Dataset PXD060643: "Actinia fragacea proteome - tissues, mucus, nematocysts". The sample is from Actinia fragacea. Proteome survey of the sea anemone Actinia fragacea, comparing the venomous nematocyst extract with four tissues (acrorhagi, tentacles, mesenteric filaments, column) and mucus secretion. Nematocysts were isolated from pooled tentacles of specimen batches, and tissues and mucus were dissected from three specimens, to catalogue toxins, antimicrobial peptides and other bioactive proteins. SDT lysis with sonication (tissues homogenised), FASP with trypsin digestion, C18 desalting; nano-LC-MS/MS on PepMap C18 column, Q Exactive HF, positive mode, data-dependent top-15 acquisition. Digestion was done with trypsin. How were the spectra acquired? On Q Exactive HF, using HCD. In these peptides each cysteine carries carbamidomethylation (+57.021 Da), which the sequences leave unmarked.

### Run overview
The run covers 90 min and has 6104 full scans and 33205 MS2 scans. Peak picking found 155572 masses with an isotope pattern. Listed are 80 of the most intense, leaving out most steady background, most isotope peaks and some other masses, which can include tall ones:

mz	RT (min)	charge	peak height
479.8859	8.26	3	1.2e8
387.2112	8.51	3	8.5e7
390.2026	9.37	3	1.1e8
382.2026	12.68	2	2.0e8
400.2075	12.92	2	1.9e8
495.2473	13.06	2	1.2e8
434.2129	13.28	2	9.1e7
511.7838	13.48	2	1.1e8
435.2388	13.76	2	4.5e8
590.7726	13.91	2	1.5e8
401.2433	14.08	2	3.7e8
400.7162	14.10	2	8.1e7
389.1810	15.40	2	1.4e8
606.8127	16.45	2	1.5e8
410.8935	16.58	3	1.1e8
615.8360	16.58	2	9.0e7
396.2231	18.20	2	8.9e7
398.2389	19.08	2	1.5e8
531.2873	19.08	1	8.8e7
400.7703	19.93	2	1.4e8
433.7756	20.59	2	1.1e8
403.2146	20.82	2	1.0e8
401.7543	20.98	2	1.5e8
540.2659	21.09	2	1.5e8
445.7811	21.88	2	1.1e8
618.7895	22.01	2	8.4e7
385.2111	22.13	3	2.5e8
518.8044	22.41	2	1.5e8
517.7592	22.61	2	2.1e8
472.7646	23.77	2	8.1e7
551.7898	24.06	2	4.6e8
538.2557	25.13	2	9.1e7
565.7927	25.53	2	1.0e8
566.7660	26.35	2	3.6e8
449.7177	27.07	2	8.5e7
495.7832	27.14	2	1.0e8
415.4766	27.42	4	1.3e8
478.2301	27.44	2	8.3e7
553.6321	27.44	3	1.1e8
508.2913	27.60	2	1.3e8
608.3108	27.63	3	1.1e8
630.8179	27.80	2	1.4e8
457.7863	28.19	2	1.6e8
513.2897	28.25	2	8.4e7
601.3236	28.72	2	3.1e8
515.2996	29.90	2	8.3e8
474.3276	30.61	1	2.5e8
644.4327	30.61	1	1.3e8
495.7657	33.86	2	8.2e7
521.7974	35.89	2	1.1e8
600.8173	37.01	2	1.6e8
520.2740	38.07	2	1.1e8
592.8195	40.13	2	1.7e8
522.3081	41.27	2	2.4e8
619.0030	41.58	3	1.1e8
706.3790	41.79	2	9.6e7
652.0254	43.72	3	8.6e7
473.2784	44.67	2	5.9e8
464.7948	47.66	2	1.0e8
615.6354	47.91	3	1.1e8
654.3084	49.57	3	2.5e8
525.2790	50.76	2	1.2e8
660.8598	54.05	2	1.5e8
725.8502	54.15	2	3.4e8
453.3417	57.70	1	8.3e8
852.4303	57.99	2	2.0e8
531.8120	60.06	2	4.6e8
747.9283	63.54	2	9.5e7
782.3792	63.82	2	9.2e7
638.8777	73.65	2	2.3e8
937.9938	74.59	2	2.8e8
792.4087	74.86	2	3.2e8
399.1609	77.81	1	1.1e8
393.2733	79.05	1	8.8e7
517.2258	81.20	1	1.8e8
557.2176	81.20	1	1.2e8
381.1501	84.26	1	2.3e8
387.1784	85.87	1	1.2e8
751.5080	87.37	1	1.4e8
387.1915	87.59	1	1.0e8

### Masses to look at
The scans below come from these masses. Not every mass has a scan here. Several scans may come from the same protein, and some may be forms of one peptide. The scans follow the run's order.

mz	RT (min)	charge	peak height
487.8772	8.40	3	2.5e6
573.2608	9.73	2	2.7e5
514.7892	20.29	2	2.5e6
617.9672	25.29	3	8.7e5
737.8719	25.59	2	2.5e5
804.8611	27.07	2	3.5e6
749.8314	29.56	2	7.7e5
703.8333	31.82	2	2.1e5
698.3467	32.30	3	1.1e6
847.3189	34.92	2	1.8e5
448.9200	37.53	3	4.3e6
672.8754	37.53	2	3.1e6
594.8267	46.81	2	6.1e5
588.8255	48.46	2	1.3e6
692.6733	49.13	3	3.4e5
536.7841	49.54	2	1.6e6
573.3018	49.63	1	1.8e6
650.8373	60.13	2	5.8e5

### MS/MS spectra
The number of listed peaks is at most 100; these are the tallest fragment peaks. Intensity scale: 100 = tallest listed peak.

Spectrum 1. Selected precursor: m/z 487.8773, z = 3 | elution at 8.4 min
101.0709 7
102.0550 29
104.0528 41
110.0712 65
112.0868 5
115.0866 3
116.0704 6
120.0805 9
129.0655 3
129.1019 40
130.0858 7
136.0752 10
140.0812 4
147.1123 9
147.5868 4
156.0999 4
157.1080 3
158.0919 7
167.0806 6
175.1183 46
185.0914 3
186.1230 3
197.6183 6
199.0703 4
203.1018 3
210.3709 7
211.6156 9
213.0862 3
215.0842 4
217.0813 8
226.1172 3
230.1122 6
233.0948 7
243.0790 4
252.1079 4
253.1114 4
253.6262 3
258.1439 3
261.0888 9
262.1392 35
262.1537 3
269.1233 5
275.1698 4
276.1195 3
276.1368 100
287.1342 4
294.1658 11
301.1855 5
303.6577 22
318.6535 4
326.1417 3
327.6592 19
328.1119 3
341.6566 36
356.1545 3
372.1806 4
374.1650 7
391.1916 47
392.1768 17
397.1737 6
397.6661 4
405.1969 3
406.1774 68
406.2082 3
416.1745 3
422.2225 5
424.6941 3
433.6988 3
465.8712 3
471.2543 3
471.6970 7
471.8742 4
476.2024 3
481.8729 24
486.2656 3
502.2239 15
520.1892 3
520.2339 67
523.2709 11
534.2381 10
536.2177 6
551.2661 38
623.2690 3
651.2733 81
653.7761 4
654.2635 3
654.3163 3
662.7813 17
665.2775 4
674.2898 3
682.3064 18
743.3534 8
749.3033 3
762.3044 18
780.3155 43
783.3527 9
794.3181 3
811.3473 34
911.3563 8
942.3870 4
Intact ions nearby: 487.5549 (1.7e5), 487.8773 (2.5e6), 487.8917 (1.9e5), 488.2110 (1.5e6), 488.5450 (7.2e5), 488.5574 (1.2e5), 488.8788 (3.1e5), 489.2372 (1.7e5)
Match: HRQEMEMESER 99%
Labelled peaks: 101.07 imm. Q, 102.06 imm. E, 104.05 imm. M, 110.07 imm. H, 112.09 imm. R-NH3, 147.59 b2++, 157.11 y1-H2O, 158.09 y1-NH3, 175.12 y1, 199.07 int. ES-H2O, 203.10 b3-NH3++, 211.62 b3++, 217.08 int. ES, 233.09 int. EM-CO, 243.08 int. EM-H2O, 252.11 y4-NH3++, 261.09 int. EM, 276.14 b4++, 287.13 y2-NH3, 294.17 b2, 326.14 y5++, 341.66 b5++, 374.17 y3-NH3, 391.19 y3, 397.17 b6-H2O++, 397.67 b6-NH3++, 405.20 b3-NH3, 406.18 b6++, 422.22 b3, 471.70 b7++, 481.87 precursor-H2O+++, 502.22 y4-H2O, 520.23 y4, 523.27 a4, 534.24 b4-NH3, 536.22 b8++, 551.27 b4, 651.27 y5, 653.78 y10-H2O++, 654.26 y10-NH3++, 662.78 y10++, 665.28 b5-NH3, 682.31 b5, 762.30 y6-H2O, 780.32 y6, 783.35 a6, 794.32 b6-NH3, 811.35 b6, 911.36 y7, 942.39 b7

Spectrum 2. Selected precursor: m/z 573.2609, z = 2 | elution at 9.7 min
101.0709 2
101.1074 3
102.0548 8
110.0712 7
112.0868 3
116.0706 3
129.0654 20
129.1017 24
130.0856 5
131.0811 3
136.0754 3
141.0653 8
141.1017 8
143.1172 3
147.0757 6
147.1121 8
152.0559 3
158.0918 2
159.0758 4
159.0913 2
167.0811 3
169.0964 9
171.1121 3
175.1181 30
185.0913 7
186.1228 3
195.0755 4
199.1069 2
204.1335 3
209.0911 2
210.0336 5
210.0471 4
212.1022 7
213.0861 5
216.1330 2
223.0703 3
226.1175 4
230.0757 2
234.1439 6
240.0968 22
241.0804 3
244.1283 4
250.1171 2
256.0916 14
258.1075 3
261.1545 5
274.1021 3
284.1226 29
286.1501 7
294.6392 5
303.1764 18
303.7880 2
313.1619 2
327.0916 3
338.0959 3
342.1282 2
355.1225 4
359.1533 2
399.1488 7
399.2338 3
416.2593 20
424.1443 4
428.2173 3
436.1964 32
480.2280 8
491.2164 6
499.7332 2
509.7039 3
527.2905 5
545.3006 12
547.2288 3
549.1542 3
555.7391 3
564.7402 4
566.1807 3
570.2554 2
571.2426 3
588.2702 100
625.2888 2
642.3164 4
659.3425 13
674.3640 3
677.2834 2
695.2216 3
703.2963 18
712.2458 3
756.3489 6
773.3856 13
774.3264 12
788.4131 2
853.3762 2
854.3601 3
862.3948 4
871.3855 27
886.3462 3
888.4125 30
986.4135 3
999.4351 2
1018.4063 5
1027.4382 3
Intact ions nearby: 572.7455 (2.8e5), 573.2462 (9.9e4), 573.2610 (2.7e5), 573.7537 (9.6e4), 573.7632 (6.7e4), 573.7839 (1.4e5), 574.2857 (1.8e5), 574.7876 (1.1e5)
Match: EQDNNELQR 99%
Labelled peaks: 101.07 imm. Q, 102.05 a1, 112.09 imm. R-NH3, 158.09 y1-NH3, 175.12 y1, 240.10 b2-H2O, 241.08 b2-NH3, 258.11 b2, 286.15 y2-NH3, 303.18 y2, 355.12 b3-H2O, 399.23 y3-NH3, 416.26 y3, 436.20 y7-NH3++, 499.73 y8-H2O++, 527.29 y4-H2O, 545.30 y4, 642.32 y5-NH3, 659.34 y5, 712.25 b6-H2O, 773.39 y6, 871.39 y7-NH3, 888.41 y7, 999.44 y8-NH3

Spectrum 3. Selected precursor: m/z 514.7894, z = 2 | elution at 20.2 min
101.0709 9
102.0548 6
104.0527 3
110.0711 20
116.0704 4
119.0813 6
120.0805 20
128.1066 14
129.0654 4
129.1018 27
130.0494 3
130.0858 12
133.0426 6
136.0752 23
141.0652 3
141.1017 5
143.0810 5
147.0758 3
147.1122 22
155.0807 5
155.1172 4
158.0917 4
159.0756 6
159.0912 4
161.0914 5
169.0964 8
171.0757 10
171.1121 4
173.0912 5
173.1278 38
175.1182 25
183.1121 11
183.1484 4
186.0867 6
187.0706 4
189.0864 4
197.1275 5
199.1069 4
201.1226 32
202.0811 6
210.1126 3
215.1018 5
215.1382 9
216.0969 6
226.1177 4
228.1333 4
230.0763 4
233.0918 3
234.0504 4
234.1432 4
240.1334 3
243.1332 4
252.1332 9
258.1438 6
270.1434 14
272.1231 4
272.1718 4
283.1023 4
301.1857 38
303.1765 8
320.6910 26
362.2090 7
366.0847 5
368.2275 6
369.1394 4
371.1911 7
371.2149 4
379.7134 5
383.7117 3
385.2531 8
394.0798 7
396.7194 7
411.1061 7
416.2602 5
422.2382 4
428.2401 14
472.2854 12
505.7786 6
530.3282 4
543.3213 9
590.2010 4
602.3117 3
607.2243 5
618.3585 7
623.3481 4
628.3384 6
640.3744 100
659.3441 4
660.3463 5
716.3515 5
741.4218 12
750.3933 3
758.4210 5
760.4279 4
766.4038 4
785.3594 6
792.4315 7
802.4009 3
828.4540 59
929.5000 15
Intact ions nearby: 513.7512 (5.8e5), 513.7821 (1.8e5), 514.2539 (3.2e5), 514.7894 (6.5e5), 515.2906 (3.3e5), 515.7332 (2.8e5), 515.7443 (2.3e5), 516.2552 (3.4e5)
Match: VTSTPASPLR 99%
Labelled peaks: 141.07 int. AS-H2O, 141.10 int. PA-CO, 158.09 y1-NH3, 159.08 int. AS, 161.09 int. TS-CO, 169.10 int. PA, 171.08 int. TS-H2O, 171.11 int. TP-CO, 173.13 a2, 175.12 y1, 183.11 b2-H2O, 189.09 int. TS, 199.11 int. TP, 201.12 b2, 270.14 b3-H2O, 320.69 y6++, 362.21 y7-H2O++, 368.23 y3-NH3, 371.19 b4-H2O, 371.21 y7++, 385.25 y3, 472.29 y4, 505.78 precursor-H2O++, 543.32 y5, 623.35 y6-NH3, 640.37 y6, 741.42 y7, 828.45 y8, 929.50 y9

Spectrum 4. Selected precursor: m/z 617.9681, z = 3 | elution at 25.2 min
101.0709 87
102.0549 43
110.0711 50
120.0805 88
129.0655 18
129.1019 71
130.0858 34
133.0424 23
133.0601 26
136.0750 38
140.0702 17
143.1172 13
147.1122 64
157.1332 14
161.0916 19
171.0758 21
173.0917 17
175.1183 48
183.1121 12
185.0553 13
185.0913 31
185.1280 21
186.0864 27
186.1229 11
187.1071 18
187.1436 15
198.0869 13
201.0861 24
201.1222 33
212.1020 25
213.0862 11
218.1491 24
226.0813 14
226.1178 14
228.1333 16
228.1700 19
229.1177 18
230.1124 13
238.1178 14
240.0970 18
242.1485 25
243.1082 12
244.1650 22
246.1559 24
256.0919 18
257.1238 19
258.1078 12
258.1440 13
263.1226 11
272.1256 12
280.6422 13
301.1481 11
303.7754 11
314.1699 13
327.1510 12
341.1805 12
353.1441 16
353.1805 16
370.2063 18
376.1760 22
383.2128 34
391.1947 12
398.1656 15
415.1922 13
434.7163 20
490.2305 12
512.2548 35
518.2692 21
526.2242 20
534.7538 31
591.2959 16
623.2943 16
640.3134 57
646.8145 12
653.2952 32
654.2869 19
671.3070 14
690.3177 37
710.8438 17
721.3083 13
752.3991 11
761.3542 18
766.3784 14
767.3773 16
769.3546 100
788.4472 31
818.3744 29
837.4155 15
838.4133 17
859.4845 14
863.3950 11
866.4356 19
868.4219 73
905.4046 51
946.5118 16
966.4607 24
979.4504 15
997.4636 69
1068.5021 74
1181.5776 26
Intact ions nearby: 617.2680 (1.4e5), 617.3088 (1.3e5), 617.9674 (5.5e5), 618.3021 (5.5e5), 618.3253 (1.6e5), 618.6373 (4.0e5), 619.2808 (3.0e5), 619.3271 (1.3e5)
Match: QTANQQLAEVEQEHAR 99%
Labelled peaks: 101.07 a1, 102.05 imm. E, 110.07 imm. H, 157.13 int. LA-CO, 173.09 int. TA, 175.12 y1, 185.13 int. LA, 186.09 int. AN, 201.09 int. AE, 201.12 int. EV-CO, 212.10 b2-H2O, 213.09 b2-NH3, 229.12 int. EV, 230.11 b2, 240.10 int. EQ-H2O, 242.15 int. QL, 243.11 int. NQ, 246.16 y2, 257.12 int. QQ, 258.11 int. EQ, 301.15 b3, 314.17 int. LAE, 370.21 int. QQL, 376.18 y6-H2O++, 383.21 y3, 398.17 b4-NH3, 415.19 b4, 434.72 y7++, 490.23 y8-H2O++, 512.25 y4, 526.22 b5-NH3, 534.75 y9++, 591.30 y10++, 640.31 y5, 646.81 y11-NH3++, 653.30 b6-H2O, 654.29 b6-NH3, 671.31 b6, 710.84 y12-NH3++, 766.38 b7-H2O, 769.35 y6, 837.42 b8-H2O, 868.42 y7, 966.46 b9-H2O, 979.45 y8-H2O, 997.46 y8, 1068.50 y9, 1181.58 y10

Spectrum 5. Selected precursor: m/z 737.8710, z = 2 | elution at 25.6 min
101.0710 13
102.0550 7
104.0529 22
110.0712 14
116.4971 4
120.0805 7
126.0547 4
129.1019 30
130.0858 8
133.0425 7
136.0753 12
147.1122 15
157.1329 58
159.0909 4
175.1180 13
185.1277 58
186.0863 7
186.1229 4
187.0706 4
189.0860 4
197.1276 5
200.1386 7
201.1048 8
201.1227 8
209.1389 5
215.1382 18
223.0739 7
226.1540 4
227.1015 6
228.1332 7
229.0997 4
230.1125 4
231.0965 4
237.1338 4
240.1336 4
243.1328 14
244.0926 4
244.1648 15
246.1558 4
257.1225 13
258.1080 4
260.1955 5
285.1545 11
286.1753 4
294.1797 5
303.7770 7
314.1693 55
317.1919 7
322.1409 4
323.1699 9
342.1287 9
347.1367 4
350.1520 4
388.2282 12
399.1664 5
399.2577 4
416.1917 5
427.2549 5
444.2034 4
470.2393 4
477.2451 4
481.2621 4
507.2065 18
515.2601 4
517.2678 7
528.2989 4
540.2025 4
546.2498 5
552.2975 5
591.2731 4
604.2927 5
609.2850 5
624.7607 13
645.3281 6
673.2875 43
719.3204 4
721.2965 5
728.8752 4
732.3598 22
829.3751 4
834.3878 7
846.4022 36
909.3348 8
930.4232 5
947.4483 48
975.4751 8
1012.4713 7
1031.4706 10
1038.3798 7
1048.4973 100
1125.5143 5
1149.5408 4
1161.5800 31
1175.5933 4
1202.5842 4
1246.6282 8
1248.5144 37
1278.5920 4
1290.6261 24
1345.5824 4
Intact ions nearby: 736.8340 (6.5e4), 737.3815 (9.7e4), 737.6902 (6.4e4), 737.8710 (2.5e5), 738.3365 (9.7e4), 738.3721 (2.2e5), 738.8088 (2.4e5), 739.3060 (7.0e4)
Match: AIEITTNSQEAAAR 90%
Labelled peaks: 101.07 imm. Q, 102.06 imm. E, 157.13 a2, 175.12 y1, 185.13 b2, 197.13 int. IT-H2O, 215.14 int. IT, 230.11 int. QE-CO, 243.13 int. IE, 246.16 y2, 258.11 int. QE, 286.18 a3, 314.17 b3, 317.19 y3, 388.23 y4, 399.26 a4, 427.25 b4, 517.27 y5, 528.30 b5, 645.33 y6, 728.88 precursor-H2O++, 732.36 y7, 829.38 y8-NH3, 846.40 y8, 930.42 y9-NH3, 947.45 y9, 1031.47 y10-NH3, 1048.50 y10, 1161.58 y11, 1290.63 y12

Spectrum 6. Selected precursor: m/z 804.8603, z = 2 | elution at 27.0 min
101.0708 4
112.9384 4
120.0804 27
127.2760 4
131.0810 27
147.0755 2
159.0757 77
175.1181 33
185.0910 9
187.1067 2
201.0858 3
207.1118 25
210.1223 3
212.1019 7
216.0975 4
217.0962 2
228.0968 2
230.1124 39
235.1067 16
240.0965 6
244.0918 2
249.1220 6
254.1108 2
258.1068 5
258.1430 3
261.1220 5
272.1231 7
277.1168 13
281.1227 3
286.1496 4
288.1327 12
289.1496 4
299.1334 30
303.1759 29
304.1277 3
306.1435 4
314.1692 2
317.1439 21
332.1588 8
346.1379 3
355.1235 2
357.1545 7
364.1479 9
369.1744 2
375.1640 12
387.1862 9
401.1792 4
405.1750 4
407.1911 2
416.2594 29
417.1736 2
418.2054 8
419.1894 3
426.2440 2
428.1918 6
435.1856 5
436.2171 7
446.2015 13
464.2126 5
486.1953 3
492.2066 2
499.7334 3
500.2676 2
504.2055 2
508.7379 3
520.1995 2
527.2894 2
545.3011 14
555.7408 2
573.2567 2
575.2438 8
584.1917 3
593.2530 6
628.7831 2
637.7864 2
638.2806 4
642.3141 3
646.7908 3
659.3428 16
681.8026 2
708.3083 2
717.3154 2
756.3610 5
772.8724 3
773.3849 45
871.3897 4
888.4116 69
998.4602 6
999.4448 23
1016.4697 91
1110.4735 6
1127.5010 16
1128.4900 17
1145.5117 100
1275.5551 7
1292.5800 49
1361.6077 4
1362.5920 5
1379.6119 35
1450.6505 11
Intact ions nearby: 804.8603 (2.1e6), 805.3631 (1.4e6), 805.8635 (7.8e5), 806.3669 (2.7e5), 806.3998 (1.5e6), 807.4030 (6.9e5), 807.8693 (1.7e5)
Against scan 2, the neutral mass is about 463.20 Da heavier. Shared peaks include that scan's y1, y2, y3, y4, y5, y6 and y7.
Match: SAASFEQDNNELQR 99%
Labelled peaks: 101.07 imm. Q, 120.08 imm. F, 131.08 a2, 159.08 b2, 175.12 y1, 207.11 int. SF-CO, 212.10 b3-H2O, 216.10 int. QD-CO, 217.10 int. SF-H2O, 230.11 b3, 235.11 int. SF, 240.10 int. EQ-H2O, 244.09 int. QD, 249.12 int. FE-CO, 258.11 int. EQ, 277.12 int. FE, 286.15 y2-NH3, 288.13 int. ASF-H2O, 289.15 a4, 299.13 b4-H2O, 303.18 y2, 306.14 int. ASF, 317.14 b4, 346.14 int. SFE-H2O, 364.15 int. SFE, 405.18 int. FEQ, 416.26 y3, 435.19 int. ASFE, 436.22 a5, 446.20 b5-H2O, 464.21 b5, 492.21 int. SFEQ, 499.73 y8-H2O++, 508.74 y8++, 520.20 int. FEQD, 527.29 y4-H2O, 545.30 y4, 573.26 y9++, 575.24 b6-H2O, 593.25 b6, 637.79 y10-H2O++, 638.28 y10-NH3++, 642.31 y5-NH3, 646.79 y10++, 659.34 y5, 681.80 y11-NH3++, 717.32 y12-NH3++, 756.36 y6-NH3, 773.38 y6, 871.39 y7-NH3, 888.41 y7, 998.46 y8-H2O, 999.44 y8-NH3, 1016.47 y8, 1127.50 y9-H2O, 1128.49 y9-NH3, 1145.51 y9, 1275.56 y10-NH3, 1292.58 y10, 1361.61 y11-H2O, 1362.59 y11-NH3, 1379.61 y11, 1450.65 y12

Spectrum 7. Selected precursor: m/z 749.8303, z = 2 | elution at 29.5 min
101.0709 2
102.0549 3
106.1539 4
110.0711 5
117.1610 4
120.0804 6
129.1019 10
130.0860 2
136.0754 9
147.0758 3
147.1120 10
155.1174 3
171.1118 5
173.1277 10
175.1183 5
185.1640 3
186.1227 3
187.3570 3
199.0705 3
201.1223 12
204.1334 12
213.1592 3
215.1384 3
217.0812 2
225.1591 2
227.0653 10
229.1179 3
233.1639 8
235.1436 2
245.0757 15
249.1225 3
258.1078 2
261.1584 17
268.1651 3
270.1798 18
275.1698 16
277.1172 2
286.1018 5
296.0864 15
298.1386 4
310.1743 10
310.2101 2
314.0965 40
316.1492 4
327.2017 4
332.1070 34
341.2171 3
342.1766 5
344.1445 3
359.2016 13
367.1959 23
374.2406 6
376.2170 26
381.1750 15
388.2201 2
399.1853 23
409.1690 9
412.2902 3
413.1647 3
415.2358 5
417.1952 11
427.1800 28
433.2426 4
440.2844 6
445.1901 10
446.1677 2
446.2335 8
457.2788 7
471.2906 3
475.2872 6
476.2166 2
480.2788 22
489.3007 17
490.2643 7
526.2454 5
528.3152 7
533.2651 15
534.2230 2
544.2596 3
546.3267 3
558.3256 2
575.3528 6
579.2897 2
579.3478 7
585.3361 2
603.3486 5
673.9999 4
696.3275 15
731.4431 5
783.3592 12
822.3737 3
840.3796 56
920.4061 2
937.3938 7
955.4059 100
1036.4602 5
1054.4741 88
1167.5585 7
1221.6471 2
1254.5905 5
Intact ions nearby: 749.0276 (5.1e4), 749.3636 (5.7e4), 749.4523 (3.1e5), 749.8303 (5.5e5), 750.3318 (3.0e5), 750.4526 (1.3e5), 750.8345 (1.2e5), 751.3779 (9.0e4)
Match: EDSIVDGSYSSPSR 99%
Labelled peaks: 102.05 a1, 136.08 imm. Y, 173.13 int. SI-CO, 175.12 y1, 185.16 int. IV-CO, 201.12 int. SI, 213.16 int. IV, 217.08 a2, 227.07 b2-H2O, 245.08 b2, 298.14 int. DSI-H2O, 314.10 b3-H2O, 316.15 int. DSI, 332.11 b3, 342.18 y3-NH3, 359.20 y3, 417.20 a4, 427.18 b4-H2O, 445.19 b4, 446.23 y4, 526.25 b5-H2O, 533.27 y5, 544.26 b5, 696.33 y6, 783.36 y7, 822.37 y8-H2O, 840.38 y8, 937.39 y9-H2O, 955.41 y9, 1036.46 y10-H2O, 1054.47 y10, 1167.56 y11, 1254.59 y12

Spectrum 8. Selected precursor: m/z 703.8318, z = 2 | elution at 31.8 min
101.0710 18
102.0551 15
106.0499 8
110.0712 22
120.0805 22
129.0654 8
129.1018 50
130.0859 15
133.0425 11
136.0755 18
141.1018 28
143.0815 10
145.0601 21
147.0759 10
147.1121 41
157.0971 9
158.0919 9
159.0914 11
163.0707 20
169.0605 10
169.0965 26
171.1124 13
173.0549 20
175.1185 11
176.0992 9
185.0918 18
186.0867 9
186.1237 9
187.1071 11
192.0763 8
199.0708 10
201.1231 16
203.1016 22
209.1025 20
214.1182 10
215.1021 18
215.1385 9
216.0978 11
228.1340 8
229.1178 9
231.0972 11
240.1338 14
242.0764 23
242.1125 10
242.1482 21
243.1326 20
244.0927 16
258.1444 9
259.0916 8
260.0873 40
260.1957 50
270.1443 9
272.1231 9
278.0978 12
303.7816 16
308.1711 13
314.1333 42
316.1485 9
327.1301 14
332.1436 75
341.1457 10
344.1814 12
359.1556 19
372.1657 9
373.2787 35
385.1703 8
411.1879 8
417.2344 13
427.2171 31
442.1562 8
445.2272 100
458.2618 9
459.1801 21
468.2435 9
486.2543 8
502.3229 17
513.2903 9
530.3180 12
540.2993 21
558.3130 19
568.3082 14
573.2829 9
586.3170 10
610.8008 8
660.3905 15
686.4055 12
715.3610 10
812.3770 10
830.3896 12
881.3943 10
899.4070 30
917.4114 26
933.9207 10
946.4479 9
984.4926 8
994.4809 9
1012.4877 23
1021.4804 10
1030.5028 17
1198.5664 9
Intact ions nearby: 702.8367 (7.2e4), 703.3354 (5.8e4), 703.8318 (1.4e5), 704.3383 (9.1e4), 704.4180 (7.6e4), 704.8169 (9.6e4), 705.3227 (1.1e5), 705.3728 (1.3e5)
Match: ESQKLEDSIVDGS 99%
Labelled peaks: 101.07 imm. Q, 102.06 a1, 106.05 y1, 145.06 y2-H2O, 163.07 y2, 199.07 b2-H2O, 260.09 y3-H2O, 278.10 y3, 327.13 b3-H2O, 359.16 y4-H2O, 568.31 b5-H2O, 586.32 b5, 715.36 b6, 812.38 b7-H2O, 830.39 b7, 899.41 b8-H2O, 917.41 b8, 1012.49 b9-H2O, 1030.50 b9

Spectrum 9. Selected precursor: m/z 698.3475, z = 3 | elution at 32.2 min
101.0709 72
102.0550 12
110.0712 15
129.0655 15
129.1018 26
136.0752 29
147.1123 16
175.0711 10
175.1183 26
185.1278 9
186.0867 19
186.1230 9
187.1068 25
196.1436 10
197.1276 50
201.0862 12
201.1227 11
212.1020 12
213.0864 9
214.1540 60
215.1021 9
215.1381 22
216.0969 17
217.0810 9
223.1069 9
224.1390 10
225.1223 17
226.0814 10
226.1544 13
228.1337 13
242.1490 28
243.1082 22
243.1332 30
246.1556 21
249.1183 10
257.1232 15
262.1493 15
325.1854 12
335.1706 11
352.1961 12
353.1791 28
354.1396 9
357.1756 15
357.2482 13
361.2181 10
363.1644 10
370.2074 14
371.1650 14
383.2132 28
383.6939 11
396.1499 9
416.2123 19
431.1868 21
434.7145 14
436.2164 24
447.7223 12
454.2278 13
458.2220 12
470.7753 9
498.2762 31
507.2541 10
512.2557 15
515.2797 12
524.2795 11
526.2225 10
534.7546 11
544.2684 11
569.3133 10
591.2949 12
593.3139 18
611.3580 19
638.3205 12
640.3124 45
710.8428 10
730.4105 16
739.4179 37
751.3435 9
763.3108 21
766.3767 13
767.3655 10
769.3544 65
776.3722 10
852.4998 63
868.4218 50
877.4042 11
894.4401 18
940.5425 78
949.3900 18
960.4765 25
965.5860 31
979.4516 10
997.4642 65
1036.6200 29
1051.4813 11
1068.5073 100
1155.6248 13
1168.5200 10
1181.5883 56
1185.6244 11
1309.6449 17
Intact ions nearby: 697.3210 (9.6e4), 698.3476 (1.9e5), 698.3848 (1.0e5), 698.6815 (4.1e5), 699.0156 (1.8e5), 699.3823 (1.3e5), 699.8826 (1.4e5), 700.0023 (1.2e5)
Compared with scan 4, this peptide measures about 241.14 Da heavier. Recurring here: that scan's y6, y7, y7++, y8, y9, y9++, y10 and y10++.
Match: QLQTANQQLAEVEQEHAR 99%
Labelled peaks: 101.07 a1, 102.06 imm. E, 110.07 imm. H, 175.12 y1, 185.13 int. LA, 186.09 int. AN, 201.09 int. AE, 214.15 a2, 224.14 b2-H2O, 225.12 b2-NH3, 242.15 b2, 243.11 int. NQ, 246.16 y2, 257.12 int. QQ, 352.20 b3-H2O, 353.18 b3-NH3, 357.18 int. VEQ, 370.21 b3, 371.17 int. NQQ, 383.21 y3, 434.71 y7++, 454.23 b4-NH3, 512.26 y4, 524.28 b5-H2O, 534.75 y9++, 591.29 y10++, 638.32 b6-H2O, 640.31 y5, 710.84 y12-NH3++, 751.34 y6-H2O, 766.38 b7-H2O, 767.37 b7-NH3, 769.35 y6, 776.37 y13++, 868.42 y7, 894.44 b8-H2O, 979.45 y8-H2O, 997.46 y8, 1051.48 y9-NH3, 1068.51 y9, 1181.59 y10, 1309.64 y11

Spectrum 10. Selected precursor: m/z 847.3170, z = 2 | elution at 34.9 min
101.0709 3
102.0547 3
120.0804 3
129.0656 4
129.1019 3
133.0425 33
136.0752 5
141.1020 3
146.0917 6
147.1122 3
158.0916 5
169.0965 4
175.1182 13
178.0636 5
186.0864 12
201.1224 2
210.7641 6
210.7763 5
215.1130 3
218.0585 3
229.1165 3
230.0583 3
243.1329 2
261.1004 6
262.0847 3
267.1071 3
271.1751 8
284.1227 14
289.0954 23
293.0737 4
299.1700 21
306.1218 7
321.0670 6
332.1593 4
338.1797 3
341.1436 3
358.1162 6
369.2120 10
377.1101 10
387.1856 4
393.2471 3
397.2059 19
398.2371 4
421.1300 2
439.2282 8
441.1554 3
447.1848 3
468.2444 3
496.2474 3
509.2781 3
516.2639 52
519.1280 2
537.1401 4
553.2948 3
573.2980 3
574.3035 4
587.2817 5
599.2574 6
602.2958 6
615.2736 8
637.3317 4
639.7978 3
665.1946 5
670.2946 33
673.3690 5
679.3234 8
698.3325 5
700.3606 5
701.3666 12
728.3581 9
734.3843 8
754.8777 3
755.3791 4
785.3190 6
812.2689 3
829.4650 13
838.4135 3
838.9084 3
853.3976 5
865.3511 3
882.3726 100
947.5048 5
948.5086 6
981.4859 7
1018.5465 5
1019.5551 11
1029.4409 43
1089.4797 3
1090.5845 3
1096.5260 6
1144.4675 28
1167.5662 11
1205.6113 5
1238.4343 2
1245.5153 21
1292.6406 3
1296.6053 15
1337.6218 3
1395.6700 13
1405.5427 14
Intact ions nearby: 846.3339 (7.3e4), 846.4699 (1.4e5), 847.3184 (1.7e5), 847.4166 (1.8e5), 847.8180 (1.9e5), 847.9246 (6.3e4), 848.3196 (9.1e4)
Match: AGCCTDFPDACTYR 99%
Labelled peaks: 101.07 a2, 120.08 imm. F, 129.07 b2, 133.04 imm. C(cam), 136.08 imm. Y, 158.09 y1-NH3, 175.12 y1, 261.10 a3, 284.12 int. PDA, 289.10 b3, 338.18 y2, 377.11 int. CTD, 439.23 y3, 537.14 int. CCTD, 599.26 y4, 665.19 b6, 670.29 y5, 785.32 y6, 812.27 b7, 865.35 y7-NH3, 882.37 y7, 1029.44 y8, 1144.47 y9, 1245.52 y10, 1405.54 y11

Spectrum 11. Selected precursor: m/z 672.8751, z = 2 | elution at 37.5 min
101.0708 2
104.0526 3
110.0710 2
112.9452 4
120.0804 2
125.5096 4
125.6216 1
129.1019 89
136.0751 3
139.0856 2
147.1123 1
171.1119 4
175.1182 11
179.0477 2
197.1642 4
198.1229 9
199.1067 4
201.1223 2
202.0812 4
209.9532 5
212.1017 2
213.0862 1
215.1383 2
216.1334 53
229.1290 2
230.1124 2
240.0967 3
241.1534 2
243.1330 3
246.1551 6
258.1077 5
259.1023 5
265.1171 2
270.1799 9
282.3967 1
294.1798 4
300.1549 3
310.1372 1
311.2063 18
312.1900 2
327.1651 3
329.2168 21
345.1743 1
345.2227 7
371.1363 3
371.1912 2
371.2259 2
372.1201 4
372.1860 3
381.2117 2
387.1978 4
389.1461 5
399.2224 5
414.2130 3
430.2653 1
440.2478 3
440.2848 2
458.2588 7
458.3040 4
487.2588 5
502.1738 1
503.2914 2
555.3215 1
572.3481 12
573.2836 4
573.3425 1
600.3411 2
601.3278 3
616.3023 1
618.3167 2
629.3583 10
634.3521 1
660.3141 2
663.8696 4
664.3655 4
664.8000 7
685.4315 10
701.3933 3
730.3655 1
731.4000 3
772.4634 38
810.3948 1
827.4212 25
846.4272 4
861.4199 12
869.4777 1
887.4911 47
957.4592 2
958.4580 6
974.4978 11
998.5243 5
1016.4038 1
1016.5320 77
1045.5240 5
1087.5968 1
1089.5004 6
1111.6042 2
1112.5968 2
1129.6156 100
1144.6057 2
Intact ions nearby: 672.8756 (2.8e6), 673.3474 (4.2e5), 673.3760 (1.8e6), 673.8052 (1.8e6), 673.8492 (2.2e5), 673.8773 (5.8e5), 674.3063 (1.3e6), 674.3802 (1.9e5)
Match: SKLEDSLNIVAR 99%
Labelled peaks: 171.11 int. VA, 175.12 y1, 198.12 b2-H2O, 199.11 b2-NH3, 201.12 int. SL, 215.14 int. LE-CO, 216.13 b2, 229.13 y2-NH3, 243.13 int. LE, 246.16 y2, 311.21 b3-H2O, 312.19 b3-NH3, 329.22 b3, 345.22 y3, 371.23 int. KLE, 430.27 a4, 440.25 b4-H2O, 440.28 int. LNIV, 458.26 b4, 458.30 y4, 555.32 y5-NH3, 572.35 y5, 573.28 b5, 629.36 y11++, 660.31 b6, 663.87 precursor-H2O++, 664.37 precursor-NH3++, 685.43 y6, 772.46 y7, 869.48 y8-H2O, 887.49 y8, 998.52 y9-H2O, 1016.53 y9, 1111.60 y10-H2O, 1112.60 y10-NH3, 1129.62 y10
Probable co-eluting peptide: NSGLICTIGPASR/2 at m/z 673.34, with 202.08 b2, 259.10 b3, 372.19 b4, 487.26 y5, 600.34 y6, 701.39 y7, 861.42 y8, 974.50 y9, 1144.61 y11

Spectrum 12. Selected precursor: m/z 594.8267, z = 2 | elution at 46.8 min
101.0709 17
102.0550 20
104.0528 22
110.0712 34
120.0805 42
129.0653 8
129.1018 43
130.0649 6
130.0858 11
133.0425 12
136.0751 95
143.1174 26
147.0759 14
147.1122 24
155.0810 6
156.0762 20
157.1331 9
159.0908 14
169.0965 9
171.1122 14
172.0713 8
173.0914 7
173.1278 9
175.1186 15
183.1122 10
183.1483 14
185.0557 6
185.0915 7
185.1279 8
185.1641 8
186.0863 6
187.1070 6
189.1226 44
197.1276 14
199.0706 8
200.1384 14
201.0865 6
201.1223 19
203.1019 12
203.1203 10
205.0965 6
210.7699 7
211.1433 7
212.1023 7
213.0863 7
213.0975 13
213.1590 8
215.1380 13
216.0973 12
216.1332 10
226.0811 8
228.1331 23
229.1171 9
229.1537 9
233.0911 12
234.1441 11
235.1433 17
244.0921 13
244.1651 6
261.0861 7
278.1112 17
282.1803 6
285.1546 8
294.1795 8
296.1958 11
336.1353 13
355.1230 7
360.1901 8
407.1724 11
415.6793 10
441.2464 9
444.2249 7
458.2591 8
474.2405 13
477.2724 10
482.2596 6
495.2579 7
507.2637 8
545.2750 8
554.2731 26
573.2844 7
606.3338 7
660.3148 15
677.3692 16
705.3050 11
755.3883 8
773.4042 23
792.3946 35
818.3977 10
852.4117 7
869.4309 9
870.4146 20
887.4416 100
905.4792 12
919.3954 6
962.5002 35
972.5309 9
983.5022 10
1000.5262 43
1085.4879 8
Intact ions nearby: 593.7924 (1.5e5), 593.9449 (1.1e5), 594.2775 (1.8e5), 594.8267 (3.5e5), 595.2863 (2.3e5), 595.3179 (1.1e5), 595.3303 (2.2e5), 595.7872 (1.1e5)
Relative to scan 11, the neutral mass is about 156.10 Da lighter. Shared peaks include scan 11's b2, b4, b5 and b6. Moved by the same mass: that scan's y3 to 189.12 (y2 here).
Match: SKLEDSLNIVA 99%
Labelled peaks: 102.06 imm. E, 171.11 y2-H2O, 189.12 y2, 216.13 b2, 444.22 b8++, 458.26 b4, 573.28 b5, 660.31 b6, 755.39 b7-H2O, 773.40 b7, 869.43 b8-H2O, 870.41 b8-NH3, 887.44 b8, 972.53 a9, 983.50 b9-NH3, 1000.53 b9

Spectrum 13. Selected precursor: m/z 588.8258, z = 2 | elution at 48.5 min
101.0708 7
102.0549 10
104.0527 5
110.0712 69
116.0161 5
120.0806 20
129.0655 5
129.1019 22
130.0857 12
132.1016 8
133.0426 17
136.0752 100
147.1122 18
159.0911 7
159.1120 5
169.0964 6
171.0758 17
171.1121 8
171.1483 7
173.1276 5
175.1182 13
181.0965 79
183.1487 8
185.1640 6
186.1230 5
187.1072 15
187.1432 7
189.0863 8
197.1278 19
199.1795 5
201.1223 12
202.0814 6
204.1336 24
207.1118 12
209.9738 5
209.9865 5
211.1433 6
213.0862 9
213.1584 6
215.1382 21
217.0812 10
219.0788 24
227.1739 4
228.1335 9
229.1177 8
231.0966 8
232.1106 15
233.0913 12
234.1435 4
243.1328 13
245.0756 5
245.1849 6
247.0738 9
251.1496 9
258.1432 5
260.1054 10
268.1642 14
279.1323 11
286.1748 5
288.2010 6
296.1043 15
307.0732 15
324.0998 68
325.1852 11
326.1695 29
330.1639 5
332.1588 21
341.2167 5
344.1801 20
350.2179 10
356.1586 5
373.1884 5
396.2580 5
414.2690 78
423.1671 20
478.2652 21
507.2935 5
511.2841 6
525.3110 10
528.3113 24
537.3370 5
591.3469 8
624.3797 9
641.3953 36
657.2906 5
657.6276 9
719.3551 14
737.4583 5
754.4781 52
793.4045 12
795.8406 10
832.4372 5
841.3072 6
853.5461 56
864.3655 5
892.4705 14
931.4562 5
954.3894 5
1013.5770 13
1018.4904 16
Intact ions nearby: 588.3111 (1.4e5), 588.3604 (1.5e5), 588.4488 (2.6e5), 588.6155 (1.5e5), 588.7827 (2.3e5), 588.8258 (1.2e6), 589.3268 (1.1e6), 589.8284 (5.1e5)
Match: YCVILNPIGK 99%
Labelled peaks: 129.10 y1-H2O, 130.09 y1-NH3, 133.04 imm. C(cam), 136.08 imm. Y, 147.11 y1, 186.12 y2-H2O, 187.11 y2-NH3, 204.13 y2, 268.16 int. PIG, 296.10 a2, 324.10 b2, 325.19 int. LNP, 341.22 int. ILN, 373.19 int. CVI, 396.26 y4-H2O, 414.27 y4, 423.17 b3, 507.29 y9++, 511.28 y5-NH3, 528.31 y5, 641.40 y6, 737.46 y7-NH3, 754.48 y7, 853.55 y8, 1013.58 y9

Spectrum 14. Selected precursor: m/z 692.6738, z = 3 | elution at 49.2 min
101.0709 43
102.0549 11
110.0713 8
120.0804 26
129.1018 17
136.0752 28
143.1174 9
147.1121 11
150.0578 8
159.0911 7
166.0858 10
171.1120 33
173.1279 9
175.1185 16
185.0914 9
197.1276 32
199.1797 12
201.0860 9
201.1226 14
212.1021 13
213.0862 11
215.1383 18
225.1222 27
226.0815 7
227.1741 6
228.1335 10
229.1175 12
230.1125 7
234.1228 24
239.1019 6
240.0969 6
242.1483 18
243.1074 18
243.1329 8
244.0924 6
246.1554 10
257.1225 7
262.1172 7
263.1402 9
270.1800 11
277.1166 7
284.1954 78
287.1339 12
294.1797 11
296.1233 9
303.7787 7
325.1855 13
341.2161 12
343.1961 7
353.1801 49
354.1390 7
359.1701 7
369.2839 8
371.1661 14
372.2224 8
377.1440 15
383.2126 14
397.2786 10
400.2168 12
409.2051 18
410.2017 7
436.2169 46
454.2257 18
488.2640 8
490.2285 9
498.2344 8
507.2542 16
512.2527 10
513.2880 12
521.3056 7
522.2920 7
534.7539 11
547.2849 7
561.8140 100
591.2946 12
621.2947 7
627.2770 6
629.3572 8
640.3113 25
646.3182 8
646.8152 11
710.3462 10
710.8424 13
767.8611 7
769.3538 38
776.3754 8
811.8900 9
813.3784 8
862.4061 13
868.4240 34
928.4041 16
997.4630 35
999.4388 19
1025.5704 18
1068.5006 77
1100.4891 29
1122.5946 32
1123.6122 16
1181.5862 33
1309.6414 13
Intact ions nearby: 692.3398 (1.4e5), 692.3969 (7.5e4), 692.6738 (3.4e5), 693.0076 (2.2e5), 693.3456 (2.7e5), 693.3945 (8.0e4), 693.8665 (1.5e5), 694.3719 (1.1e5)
Compared with scan 9, this peptide measures about 17.02 Da lighter. The peaks in common include that scan's y7, y8, y9, y9++, y10, y10++, y11 and y13++. Moved by the same mass: scan 9's b2 to 225.12, b3 to 353.18.
Match: [-17.0265]-QLQTANQQLAEVEQEHAR 99%
Labelled peaks: 101.07 imm. Q, 102.05 imm. E, 110.07 imm. H, 175.12 y1, 197.13 a2, 225.12 b2, 246.16 y2, 287.13 int. TAN, 325.19 a3, 343.20 int. LQT, 353.18 b3, 371.17 int. NQQ, 383.21 y3, 436.22 b4-H2O, 454.23 b4, 490.23 y8-H2O++, 507.25 b5-H2O, 512.25 y4, 534.75 y9++, 591.29 y10++, 621.29 b6-H2O, 640.31 y5, 646.32 y11-H2O++, 646.82 y11-NH3++, 710.35 y12-H2O++, 710.84 y12-NH3++, 767.86 y13-NH3++, 769.35 y6, 776.38 y13++, 811.89 y14++, 868.42 y7, 997.46 y8, 1068.50 y9, 1181.59 y10, 1309.64 y11

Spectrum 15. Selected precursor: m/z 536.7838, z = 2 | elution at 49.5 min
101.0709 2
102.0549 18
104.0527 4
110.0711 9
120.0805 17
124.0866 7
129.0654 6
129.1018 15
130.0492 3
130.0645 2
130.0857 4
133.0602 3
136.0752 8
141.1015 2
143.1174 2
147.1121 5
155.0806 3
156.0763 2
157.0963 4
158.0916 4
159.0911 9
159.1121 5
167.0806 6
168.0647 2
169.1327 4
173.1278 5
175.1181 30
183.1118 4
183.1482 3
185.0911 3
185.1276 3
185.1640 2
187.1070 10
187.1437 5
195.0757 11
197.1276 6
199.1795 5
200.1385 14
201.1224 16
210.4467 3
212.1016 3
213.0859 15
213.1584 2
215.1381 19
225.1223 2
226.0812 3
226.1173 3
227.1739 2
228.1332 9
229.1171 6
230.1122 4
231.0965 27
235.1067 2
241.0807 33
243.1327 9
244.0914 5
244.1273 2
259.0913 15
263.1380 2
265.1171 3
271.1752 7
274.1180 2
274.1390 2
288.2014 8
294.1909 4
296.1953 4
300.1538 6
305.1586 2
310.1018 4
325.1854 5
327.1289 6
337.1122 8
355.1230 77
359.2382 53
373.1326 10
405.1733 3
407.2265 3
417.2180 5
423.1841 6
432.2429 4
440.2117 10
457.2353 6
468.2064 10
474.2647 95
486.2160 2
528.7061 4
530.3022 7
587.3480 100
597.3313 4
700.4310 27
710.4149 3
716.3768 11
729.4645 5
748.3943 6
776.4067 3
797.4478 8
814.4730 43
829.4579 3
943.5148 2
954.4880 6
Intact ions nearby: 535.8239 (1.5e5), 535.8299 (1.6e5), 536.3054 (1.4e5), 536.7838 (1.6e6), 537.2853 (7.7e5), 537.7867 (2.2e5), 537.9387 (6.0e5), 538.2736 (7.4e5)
Match: EENLIDALR 99%
Labelled peaks: 102.05 a1, 158.09 y1-NH3, 175.12 y1, 185.13 int. AL, 199.18 int. LI-CO, 200.14 int. NL-CO, 201.12 int. ID-CO, 226.08 int. EN-H2O, 227.17 int. LI, 228.13 int. NL, 229.12 int. ID, 231.10 a2, 241.08 b2-H2O, 244.09 int. EN, 259.09 b2, 271.18 y2-NH3, 288.20 y2, 300.15 int. IDA, 355.12 b3-H2O, 359.24 y3, 373.13 b3, 457.24 y4-NH3, 468.21 b4-H2O, 474.26 y4, 486.22 b4, 587.35 y5, 700.43 y6, 797.45 y7-NH3, 814.47 y7, 943.51 y8

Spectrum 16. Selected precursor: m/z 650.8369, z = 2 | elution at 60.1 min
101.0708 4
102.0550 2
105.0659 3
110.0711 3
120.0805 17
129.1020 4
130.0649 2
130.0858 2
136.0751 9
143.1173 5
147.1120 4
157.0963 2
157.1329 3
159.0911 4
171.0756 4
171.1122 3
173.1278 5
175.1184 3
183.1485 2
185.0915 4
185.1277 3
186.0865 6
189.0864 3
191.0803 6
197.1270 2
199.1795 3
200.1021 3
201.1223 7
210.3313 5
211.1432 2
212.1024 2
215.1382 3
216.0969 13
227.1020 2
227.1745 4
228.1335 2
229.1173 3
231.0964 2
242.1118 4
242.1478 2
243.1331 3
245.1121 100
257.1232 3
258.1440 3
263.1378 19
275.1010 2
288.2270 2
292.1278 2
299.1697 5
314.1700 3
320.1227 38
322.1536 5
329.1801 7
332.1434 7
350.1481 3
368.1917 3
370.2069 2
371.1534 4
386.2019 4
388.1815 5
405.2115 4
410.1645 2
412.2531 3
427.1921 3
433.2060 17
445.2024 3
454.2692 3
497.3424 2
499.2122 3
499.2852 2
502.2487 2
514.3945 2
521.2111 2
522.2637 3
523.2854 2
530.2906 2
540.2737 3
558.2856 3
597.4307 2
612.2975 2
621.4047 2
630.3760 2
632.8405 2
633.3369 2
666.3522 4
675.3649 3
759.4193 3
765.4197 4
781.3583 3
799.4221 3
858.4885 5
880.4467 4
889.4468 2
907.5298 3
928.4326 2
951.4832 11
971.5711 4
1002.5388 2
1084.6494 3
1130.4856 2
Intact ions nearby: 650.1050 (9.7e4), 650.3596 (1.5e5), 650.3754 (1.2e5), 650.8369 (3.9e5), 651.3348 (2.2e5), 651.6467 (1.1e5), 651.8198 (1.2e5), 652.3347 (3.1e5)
Match: STAQGLIGALGSPE 99%
Labelled peaks: 101.07 imm. Q, 102.06 imm. E, 171.08 b2-H2O, 189.09 b2, 227.10 y2-H2O, 242.11 b3-H2O, 242.15 int. IGA, 245.11 y2, 257.12 int. AQG, 258.14 int. LGS, 299.17 int. QGL, 329.18 int. ALGS, 332.14 y3, 370.21 int. AQGL, 371.15 b4-NH3, 388.18 b4, 412.25 int. QGLI, 427.19 b5-H2O, 445.20 b5, 502.25 y5, 530.29 a6, 540.27 b6-H2O, 558.29 b6, 612.30 y7-H2O, 799.42 b9

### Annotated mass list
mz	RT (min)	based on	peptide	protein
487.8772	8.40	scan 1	HRQEMEMESER	Rootletin-like isoform X2 (A0A6P8HLA1)
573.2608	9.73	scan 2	EQDNNELQR	Rootletin-like isoform X2 (A0A6P8HLA1)
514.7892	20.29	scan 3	VTSTPASPLR	Rootletin-like isoform X2 (A0A6P8HLA1)
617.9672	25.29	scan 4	QTANQQLAEVEQEHAR	Rootletin-like isoform X2 (A0A6P8HLA1)
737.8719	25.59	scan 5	AIEITTNSQEAAAR	Major vault protein (A0A6P8HMK9)
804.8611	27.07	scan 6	SAASFEQDNNELQR	Rootletin-like isoform X2 (A0A6P8HLA1)
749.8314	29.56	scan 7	EDSIVDGSYSSPSR	Rootletin-like isoform X2 (A0A6P8HLA1)
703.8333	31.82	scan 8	ESQKLEDSIVDGS	Rootletin-like isoform X2 (A0A6P8HLA1)
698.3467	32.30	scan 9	QLQTANQQLAEVEQEHAR	Rootletin-like isoform X2 (A0A6P8HLA1)
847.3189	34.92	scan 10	AGCCTDFPDACTYR	Uncharacterized protein LOC116307653 (A0A6P8J1K9)
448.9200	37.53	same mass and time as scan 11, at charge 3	SKLEDSLNIVAR	Rootletin-like isoform X2 (A0A6P8HLA1)
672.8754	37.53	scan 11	SKLEDSLNIVAR	Rootletin-like isoform X2 (A0A6P8HLA1)
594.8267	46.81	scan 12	SKLEDSLNIVA	Rootletin-like isoform X2 (A0A6P8HLA1)
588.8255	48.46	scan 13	YCVILNPIGK	Major vault protein (A0A6P8HMK9)
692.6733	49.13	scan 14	[-17.0265]-QLQTANQQLAEVEQEHAR	Rootletin-like isoform X2 (A0A6P8HLA1)
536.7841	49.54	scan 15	EENLIDALR	Uncharacterized protein LOC116307653 (A0A6P8J1K9)
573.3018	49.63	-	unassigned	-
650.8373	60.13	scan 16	STAQGLIGALGSPE	Major vault protein (A0A6P8HMK9)

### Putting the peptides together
- Scans 1, 2, 3, 4, 6, 7, 8, 9, 11, 12 and 14: 10 peptides of Rootletin-like isoform X2 (LOC116290534, A0A6P8HLA1, Actinia tenebrosa). These scans cover residues 1951-1982, 1991-2001, 2064-2075, 2087-2105 and 2116-2125 of its 2150 residues.
- Scans 5, 13 and 16: 3 peptides of Major vault protein (LOC116290889, A0A6P8HMK9, Actinia tenebrosa). These scans cover residues 286-295, 678-691 and 860-873 of its 873 residues.
- Scans 10 and 15: 2 peptides of Uncharacterized protein LOC116307653 (LOC116307653, A0A6P8J1K9, Actinia tenebrosa). These scans cover residues 132-145 and 468-476 of its 646 residues.